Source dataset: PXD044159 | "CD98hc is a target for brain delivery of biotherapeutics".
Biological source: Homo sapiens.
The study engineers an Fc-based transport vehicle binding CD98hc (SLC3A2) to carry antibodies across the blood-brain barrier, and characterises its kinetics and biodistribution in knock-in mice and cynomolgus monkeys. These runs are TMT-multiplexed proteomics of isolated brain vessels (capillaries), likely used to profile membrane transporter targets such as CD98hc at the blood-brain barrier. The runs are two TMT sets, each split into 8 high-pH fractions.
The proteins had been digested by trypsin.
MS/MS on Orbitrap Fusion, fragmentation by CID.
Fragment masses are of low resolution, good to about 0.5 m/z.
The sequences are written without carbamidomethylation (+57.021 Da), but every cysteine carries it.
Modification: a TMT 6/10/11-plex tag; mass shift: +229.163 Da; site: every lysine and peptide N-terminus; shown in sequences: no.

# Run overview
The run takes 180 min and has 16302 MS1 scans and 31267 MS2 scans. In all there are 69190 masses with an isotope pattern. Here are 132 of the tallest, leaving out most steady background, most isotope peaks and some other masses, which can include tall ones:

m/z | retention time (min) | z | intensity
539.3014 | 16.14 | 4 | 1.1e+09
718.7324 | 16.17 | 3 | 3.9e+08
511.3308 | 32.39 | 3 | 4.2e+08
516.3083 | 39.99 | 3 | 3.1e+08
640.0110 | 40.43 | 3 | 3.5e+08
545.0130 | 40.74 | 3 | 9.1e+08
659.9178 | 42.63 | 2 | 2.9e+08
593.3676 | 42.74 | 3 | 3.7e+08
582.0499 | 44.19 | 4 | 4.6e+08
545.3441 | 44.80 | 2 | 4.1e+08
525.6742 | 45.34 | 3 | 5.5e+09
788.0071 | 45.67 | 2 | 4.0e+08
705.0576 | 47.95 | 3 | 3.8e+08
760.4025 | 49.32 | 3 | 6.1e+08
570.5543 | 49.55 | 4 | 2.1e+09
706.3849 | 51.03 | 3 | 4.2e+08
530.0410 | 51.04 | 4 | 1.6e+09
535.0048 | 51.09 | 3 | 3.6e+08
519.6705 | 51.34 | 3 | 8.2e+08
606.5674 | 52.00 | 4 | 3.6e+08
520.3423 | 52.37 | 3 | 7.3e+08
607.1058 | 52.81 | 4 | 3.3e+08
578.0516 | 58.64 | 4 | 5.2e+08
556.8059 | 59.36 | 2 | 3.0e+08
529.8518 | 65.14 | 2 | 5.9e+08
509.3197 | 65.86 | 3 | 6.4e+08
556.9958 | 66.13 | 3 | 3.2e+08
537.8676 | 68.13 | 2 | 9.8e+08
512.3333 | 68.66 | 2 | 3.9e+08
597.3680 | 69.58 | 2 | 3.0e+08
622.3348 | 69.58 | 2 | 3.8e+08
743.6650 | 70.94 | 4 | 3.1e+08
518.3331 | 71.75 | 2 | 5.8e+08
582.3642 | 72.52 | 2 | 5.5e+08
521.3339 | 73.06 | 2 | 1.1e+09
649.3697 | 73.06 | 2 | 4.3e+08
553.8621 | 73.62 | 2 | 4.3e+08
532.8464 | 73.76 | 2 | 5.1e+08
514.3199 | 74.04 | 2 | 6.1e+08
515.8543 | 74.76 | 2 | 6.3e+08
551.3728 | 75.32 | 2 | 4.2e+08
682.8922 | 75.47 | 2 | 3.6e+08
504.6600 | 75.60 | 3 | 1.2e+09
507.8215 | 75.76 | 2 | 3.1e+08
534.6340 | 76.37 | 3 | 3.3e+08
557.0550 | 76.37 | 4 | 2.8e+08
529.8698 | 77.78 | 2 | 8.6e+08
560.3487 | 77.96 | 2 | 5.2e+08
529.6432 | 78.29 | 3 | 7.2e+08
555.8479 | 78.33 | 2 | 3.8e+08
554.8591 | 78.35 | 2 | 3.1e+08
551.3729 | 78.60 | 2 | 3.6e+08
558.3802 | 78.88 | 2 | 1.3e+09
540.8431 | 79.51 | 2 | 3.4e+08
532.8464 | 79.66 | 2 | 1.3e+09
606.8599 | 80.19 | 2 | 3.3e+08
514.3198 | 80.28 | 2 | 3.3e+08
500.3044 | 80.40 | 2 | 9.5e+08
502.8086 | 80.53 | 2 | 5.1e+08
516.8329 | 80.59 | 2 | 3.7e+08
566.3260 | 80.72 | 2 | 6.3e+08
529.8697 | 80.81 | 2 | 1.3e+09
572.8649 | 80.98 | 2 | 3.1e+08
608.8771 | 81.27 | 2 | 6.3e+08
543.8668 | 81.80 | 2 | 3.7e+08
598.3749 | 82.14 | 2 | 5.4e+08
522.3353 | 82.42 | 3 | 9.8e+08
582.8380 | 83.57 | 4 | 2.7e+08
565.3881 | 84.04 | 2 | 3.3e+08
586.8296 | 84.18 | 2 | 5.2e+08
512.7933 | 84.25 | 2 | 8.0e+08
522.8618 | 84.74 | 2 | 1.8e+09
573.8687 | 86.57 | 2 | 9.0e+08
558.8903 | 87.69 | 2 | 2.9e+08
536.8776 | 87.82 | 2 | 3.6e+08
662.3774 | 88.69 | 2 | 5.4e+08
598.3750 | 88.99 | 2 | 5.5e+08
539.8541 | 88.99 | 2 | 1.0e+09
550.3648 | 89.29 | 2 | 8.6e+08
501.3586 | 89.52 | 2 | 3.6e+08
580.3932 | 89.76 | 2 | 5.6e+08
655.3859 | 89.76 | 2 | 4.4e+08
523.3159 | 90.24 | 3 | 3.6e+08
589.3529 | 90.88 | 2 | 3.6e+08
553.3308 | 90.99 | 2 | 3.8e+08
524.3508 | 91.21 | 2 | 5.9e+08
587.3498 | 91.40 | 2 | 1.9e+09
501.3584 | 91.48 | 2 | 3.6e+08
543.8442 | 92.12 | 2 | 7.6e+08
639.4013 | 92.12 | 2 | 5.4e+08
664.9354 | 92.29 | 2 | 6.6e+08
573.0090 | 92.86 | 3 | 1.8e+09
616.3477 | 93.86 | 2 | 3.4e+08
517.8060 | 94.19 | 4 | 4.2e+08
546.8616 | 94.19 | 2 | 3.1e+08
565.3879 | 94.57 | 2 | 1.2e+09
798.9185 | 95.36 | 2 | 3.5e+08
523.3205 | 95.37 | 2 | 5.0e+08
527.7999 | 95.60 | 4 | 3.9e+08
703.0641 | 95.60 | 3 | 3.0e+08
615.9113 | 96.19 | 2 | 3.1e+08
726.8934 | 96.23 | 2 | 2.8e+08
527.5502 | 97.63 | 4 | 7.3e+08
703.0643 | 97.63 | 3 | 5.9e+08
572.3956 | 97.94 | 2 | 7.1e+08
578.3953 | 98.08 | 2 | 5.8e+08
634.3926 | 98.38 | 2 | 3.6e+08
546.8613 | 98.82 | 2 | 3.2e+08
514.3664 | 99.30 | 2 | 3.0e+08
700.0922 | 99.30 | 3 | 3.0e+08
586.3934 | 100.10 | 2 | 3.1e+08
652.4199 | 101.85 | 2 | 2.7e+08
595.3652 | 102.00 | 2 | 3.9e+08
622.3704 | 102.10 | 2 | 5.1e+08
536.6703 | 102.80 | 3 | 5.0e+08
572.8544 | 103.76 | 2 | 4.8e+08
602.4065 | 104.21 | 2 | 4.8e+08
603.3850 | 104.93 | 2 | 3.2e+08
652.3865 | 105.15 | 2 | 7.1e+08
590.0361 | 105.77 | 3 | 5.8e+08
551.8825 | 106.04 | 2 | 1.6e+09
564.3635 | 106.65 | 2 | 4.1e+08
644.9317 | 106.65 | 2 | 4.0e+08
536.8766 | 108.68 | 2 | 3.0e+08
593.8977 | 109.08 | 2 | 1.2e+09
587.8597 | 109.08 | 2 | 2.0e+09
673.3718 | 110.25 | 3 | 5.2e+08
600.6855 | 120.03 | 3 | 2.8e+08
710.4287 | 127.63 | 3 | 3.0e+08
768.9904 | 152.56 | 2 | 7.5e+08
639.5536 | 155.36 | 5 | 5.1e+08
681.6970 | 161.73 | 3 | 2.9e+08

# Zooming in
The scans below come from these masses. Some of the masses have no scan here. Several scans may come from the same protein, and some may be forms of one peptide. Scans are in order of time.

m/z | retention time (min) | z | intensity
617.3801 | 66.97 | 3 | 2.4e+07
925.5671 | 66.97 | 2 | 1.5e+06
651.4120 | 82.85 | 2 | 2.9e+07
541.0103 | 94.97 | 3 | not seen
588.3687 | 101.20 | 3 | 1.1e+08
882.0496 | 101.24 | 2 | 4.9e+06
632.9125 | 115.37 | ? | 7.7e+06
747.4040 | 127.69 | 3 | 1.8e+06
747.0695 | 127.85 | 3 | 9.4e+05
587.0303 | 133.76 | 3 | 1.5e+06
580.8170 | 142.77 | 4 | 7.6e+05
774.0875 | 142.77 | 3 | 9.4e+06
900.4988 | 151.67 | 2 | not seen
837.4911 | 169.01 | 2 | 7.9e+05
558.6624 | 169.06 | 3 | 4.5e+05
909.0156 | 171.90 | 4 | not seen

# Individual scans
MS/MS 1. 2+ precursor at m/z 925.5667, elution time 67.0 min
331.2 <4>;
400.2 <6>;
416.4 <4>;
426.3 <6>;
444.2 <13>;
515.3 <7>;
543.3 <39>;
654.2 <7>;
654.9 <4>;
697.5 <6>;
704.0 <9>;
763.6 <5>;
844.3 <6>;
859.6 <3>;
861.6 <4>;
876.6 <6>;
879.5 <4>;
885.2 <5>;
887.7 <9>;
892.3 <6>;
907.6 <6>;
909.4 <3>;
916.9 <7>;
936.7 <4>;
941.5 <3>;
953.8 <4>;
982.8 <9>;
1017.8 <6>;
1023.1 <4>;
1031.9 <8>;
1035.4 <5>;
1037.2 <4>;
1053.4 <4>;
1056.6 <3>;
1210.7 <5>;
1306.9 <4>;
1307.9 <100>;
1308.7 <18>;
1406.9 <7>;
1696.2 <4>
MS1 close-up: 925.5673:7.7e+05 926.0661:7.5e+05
Candidates, best first:
  TLVPGPPGSSRPVK (confidence 0.99)
Source protein: Peptidyl-prolyl cis-trans isomerase FKBP8 (FKBP8, Q14318)
Matched peaks:
y8 1056.6
y10 1210.7
y11 1307.9
y12 1406.9
y12^2 704.0
b1 331.2
b2 444.2
b3 543.3
b5 697.5
b9 1035.4
y7-H2O 941.5
b2-H2O 426.3
a2 416.4
a3 515.3
y11 isotope 1308.7

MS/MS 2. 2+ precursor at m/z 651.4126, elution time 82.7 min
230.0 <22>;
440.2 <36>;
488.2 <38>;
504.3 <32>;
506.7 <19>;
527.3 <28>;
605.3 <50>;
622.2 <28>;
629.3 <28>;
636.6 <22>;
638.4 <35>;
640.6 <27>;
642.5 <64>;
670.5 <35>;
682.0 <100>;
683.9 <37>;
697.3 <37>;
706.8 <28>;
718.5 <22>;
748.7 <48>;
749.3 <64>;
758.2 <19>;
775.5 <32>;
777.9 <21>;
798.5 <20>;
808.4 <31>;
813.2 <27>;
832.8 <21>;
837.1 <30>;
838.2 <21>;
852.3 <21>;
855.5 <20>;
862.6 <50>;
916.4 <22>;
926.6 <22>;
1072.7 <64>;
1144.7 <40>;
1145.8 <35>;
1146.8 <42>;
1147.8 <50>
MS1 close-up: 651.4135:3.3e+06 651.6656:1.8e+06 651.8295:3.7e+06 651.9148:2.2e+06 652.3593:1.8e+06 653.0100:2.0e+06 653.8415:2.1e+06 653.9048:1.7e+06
Candidates, best first:
  PISGLTGAK (confidence 0.99)
Source protein: Four and a half LIM domains protein 5 (FHL5, Q5TD97)
Matched peaks:
y3 504.3
y4 605.3
y5 718.5
y6 775.5
y7 862.6
y8^2 488.2
b2 440.2
b3 527.3
b5 697.3
b6 798.5
b7 855.5
b8 926.6
precursor-H2O^2 642.5

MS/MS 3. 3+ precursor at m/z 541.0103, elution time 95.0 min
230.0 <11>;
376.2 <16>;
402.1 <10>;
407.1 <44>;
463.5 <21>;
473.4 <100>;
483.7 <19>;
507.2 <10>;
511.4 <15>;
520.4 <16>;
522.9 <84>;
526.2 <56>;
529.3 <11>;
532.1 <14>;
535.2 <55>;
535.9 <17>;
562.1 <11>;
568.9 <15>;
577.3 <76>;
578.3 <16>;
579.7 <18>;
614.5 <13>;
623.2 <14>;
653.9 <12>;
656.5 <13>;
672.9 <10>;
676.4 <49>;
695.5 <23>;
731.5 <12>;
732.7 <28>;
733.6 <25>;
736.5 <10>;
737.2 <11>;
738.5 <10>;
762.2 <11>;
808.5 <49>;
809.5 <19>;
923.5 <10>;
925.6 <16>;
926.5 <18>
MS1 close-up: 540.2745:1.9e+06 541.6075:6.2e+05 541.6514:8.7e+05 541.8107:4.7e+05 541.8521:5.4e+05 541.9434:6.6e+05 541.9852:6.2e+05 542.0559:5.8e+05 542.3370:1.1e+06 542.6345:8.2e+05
Candidates, best first:
  IAAPILHVNSK (confidence 0.99)
Source protein: Glutathione hydrolase 5 proenzyme (GGT5, P36269)
Matched peaks:
y1 376.2
y3 577.3
y4 676.4
y5^2 407.1
y6 926.5
y7^2 520.4
y8^2 568.9
b5 695.5
b6 808.5
b7^2 473.4
b8^2 522.9
b9^2 579.7
y7-H2O^2 511.4
b10-H2O^2 614.5
precursor-H2O^3 535.2
y3 isotope 578.3
b6 isotope 809.5

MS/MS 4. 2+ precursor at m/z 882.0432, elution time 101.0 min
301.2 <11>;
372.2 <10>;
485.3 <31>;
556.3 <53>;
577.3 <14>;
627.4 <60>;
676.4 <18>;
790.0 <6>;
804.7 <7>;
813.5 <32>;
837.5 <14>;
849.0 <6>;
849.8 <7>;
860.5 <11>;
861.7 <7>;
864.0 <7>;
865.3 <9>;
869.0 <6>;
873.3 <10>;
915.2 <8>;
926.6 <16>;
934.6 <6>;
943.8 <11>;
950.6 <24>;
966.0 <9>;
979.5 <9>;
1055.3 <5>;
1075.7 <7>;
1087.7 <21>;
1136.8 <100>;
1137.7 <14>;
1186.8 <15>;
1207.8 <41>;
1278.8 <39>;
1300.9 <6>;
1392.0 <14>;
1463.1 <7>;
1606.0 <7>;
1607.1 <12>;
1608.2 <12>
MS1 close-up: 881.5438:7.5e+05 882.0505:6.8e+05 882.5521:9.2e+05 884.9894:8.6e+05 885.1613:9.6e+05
Against scan 3, the neutral mass is about 142.06 Da heavier. The peaks in common include that scan's y3, y4 and y6. Shifted by that mass: scan 3's b5 to 837.5 (b7 here), b6 to 950.6 (b8 here).
Candidates, best first:
  AAIAAPILHVNSK (confidence 0.90)
Source protein: Glutathione hydrolase 5 proenzyme (GGT5, P36269)
Matched peaks:
y3 577.3
y4 676.4
y5 813.5
y6 926.6
y8 1136.8
y9 1207.8
y10 1278.8
y11 1392.0
y12 1463.1
b1 301.2
b2 372.2
b3 485.3
b4 556.3
b5 627.4
b7 837.5
b8 950.6
b9 1087.7
b10 1186.8
b11 1300.9
precursor-H2O^2 873.3
y8 isotope 1137.7

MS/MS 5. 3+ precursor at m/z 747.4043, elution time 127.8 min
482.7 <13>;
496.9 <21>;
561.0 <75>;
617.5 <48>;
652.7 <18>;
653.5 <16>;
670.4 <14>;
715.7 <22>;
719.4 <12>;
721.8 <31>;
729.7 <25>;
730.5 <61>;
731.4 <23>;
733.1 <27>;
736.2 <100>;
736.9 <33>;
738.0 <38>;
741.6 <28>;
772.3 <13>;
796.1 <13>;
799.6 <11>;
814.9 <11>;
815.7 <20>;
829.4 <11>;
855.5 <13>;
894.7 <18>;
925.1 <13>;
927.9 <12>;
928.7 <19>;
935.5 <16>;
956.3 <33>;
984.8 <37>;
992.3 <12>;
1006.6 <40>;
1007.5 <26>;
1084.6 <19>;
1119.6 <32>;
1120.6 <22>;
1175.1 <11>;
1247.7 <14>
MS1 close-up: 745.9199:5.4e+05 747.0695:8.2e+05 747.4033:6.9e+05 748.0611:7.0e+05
Candidates, best first:
  VPGPAFGHQIAYCNLLPR via the M+1 peak (confidence 0.99)
Source protein: Plexin-D1 (PLXND1, Q9Y4D7)
Matched peaks:
y6 772.3
y7 935.5
y8 1006.6
y9 1119.6
y10 1247.7
y12^2 721.8
y17^2 956.3
b7 855.5
b8^2 496.9
b9^2 561.0
b10^2 617.5
b11^2 652.7
b13^2 814.9
b15^2 927.9
b16^2 984.8
y8 isotope 1007.5

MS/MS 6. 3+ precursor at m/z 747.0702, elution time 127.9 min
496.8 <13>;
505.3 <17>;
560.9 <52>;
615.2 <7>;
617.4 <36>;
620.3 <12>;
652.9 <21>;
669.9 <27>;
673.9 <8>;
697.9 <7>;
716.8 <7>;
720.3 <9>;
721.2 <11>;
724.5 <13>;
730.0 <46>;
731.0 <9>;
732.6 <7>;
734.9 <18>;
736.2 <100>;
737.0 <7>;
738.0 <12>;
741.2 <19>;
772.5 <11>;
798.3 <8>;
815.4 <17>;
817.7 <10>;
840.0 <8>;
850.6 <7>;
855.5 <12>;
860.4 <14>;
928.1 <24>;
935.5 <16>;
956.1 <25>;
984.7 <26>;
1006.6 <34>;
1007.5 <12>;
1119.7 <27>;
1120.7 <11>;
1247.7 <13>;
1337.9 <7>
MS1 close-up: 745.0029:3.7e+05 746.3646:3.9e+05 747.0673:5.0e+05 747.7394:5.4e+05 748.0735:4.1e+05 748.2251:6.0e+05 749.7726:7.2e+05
Candidates, best first:
  VPGPAFGHQIAYCNLLPR (confidence 0.99)
Source protein: Plexin-D1 (PLXND1, Q9Y4D7)
Matched peaks:
y6 772.5
y7 935.5
y8 1006.6
y9 1119.7
y10 1247.7
y12^2 721.2
y17^2 956.1
b7 855.5
b8^2 496.8
b10^2 617.4
b11^2 652.9
b12^2 734.9
b15^2 928.1
b16^2 984.7
precursor-H2O^3 741.2
y8 isotope 1007.5

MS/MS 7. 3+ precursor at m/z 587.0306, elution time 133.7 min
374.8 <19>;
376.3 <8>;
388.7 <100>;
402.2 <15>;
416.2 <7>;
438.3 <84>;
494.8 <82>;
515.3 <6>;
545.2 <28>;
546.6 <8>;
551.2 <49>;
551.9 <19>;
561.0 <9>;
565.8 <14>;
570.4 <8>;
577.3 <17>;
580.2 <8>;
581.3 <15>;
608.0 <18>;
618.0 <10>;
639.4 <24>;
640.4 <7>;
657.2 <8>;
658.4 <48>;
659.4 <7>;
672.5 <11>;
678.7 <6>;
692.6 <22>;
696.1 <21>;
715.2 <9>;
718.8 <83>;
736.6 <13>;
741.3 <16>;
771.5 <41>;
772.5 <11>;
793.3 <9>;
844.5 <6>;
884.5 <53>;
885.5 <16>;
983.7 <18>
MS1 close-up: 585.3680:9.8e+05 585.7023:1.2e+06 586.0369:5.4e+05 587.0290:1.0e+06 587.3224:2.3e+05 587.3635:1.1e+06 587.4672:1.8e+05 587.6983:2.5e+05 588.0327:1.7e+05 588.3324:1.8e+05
Candidates, best first:
  ALGPAHVLLLEQLR (confidence 0.99)
Source protein: Harmonin-binding protein USHBP1 (USHBP1, Q8N6Y0)
Matched peaks:
y3 416.2
y4 545.2
y5 658.4
y6 771.5
y7 884.5
y8 983.7
y9^2 561.0
b5 639.4
b6^2 388.7
b7^2 438.3
b8^2 494.8
b9^2 551.2
b10^2 608.0
b11^2 672.5
b12^2 736.6
b13^2 793.3
precursor-H2O^3 581.3
y5 isotope 659.4
y6 isotope 772.5
y7 isotope 885.5

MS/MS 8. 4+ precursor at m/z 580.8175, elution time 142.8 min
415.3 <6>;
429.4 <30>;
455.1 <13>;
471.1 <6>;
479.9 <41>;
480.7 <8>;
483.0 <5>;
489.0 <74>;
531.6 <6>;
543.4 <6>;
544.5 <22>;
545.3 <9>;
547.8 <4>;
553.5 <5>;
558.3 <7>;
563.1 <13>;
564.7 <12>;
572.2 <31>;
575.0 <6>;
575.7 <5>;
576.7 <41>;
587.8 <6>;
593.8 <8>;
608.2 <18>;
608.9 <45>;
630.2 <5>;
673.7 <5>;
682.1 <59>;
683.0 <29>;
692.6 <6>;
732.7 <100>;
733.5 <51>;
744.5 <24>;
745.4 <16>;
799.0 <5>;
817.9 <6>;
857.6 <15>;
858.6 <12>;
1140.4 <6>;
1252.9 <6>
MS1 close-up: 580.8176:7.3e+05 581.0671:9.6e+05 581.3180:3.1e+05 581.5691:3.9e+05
Candidates, best first:
  VITSGGITFCDQLWHK (confidence 0.99)
Source protein: Four and a half LIM domains protein 5 (FHL5, Q5TD97)
Matched peaks:
y7^2 608.2
y8^2 682.1
y8^3 455.1
y9^2 732.7
y9^3 489.0
y12^3 564.7
b3 543.4
b4 630.2
b6 744.5
b7 857.6
b7^2 429.4
b8^2 479.9
b9^2 553.5
b9-H2O^2 544.5
precursor-H2O^4 576.7

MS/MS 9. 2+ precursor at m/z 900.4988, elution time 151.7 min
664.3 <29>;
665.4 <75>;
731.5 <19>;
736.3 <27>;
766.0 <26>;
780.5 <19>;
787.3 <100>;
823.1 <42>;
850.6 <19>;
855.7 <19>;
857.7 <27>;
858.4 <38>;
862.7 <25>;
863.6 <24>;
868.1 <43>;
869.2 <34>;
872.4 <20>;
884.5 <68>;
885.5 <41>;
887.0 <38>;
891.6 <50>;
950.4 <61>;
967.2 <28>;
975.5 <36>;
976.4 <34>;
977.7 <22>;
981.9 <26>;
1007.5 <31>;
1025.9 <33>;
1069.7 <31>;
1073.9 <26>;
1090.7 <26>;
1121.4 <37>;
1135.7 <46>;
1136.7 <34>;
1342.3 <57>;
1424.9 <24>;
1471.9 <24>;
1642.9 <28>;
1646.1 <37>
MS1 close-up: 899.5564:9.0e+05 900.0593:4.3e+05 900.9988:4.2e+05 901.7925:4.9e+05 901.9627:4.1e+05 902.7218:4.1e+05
Candidates, best first:
  FSSLWGLDTTSK (confidence 0.90)
Source protein: Rho guanine nucleotide exchange factor TIAM1 (TIAM1, Q13009)
Matched peaks:
y4 665.4
y5 780.5
y7 950.4
b4 664.3
b5 850.6
b8 1135.7
b11 1424.9
precursor-H2O^2 891.6

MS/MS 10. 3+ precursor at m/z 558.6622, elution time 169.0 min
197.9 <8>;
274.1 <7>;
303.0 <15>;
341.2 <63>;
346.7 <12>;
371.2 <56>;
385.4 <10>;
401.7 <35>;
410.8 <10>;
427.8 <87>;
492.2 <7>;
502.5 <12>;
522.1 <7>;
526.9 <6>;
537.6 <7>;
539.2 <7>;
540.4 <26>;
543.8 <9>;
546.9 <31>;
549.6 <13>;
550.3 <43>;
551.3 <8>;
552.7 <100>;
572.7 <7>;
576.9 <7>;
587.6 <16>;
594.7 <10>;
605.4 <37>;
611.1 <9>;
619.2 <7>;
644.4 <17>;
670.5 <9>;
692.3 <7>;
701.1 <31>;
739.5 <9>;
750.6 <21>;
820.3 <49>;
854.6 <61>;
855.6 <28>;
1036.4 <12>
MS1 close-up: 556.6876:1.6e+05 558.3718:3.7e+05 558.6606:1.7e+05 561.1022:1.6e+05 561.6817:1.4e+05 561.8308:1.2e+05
Candidates, best first:
  DFLSQPSLGLLVR (confidence 0.99)
Source protein: Rho guanine nucleotide exchange factor TIAM1 (TIAM1, Q13009)
Matched peaks:
y2 274.1
y6 670.5
y8 854.6
y8^2 427.8
b3 605.4
b4^2 346.7
b5 820.3
b5^2 410.8
b7^2 502.5
b10^2 644.4
b11^2 701.1
b12^2 750.6
y5-NH3 540.4
y7-H2O 739.5
b8-H2O^2 550.3
precursor-H2O^3 552.7
y8 isotope 855.6

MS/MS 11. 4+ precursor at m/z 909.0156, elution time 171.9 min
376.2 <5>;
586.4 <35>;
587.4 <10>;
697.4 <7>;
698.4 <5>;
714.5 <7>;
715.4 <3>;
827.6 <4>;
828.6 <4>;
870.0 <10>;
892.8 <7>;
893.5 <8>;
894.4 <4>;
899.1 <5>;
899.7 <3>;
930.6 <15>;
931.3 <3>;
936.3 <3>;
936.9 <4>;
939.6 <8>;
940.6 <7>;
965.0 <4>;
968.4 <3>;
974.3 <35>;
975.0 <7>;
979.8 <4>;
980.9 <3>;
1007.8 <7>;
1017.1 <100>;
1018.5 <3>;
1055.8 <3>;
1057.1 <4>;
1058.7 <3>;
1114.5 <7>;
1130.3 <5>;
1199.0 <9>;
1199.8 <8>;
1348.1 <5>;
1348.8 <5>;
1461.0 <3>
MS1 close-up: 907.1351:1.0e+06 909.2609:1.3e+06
Candidates, best first:
  LNIQLQPEQLDCGAAHLQHPLSILQPLK (confidence 0.90)
Source protein: Plexin-D1 (PLXND1, Q9Y4D7)
Matched peaks:
y1 376.2
y3 586.4
y4 714.5
y5 827.6
b6 939.6
b13^2 870.0
b18^2 1130.3
b19^2 1199.0
b24^3 974.3
y4-NH3 697.4
b23-NH3^3 or b23-H2O^3 930.6
y3 isotope 587.4
y4 isotope 715.4

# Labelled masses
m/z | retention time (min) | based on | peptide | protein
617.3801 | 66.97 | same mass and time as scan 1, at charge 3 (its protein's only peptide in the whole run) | TLVPGPPGSSRPVK | FKBP8 (rests on one peptide)
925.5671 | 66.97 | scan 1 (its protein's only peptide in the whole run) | TLVPGPPGSSRPVK | FKBP8 (rests on one peptide)
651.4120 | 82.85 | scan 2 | PISGLTGAK | FHL5
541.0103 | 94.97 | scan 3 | IAAPILHVNSK | GGT5
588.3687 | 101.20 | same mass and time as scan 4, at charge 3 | AAIAAPILHVNSK | GGT5
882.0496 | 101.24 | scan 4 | AAIAAPILHVNSK | GGT5
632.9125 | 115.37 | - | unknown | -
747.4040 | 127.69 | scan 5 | VPGPAFGHQIAYCNLLPR via the M+1 peak | PLXND1
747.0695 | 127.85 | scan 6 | VPGPAFGHQIAYCNLLPR | PLXND1
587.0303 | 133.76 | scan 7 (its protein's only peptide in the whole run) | ALGPAHVLLLEQLR | USHBP1 (rests on one peptide)
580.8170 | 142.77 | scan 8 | VITSGGITFCDQLWHK | FHL5
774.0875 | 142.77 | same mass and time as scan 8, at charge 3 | VITSGGITFCDQLWHK | FHL5
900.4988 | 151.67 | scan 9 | FSSLWGLDTTSK | TIAM1
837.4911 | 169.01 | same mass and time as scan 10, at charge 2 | DFLSQPSLGLLVR | TIAM1
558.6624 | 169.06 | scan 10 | DFLSQPSLGLLVR | TIAM1
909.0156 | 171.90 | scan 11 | LNIQLQPEQLDCGAAHLQHPLSILQPLK | PLXND1

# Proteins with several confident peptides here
- Scans 2 and 8: 2 peptides of Four and a half LIM domains protein 5 (FHL5, Q5TD97). These scans cover residues 169-184 and 228-236 of its 284 residues.
- Scans 3 and 4: 2 peptides of Glutathione hydrolase 5 proenzyme (GGT5, P36269). These scans cover residues 515-527 of its 586 residues.
- Scans 5, 6 and 11: 2 peptides of Plexin-D1 (PLXND1, Q9Y4D7). These scans cover residues 434-461 and 649-666 of its 1925 residues.
- Scans 9 and 10: 2 peptides of Rho guanine nucleotide exchange factor TIAM1 (TIAM1, Q13009). These scans cover residues 693-704 and 913-925 of its 1591 residues.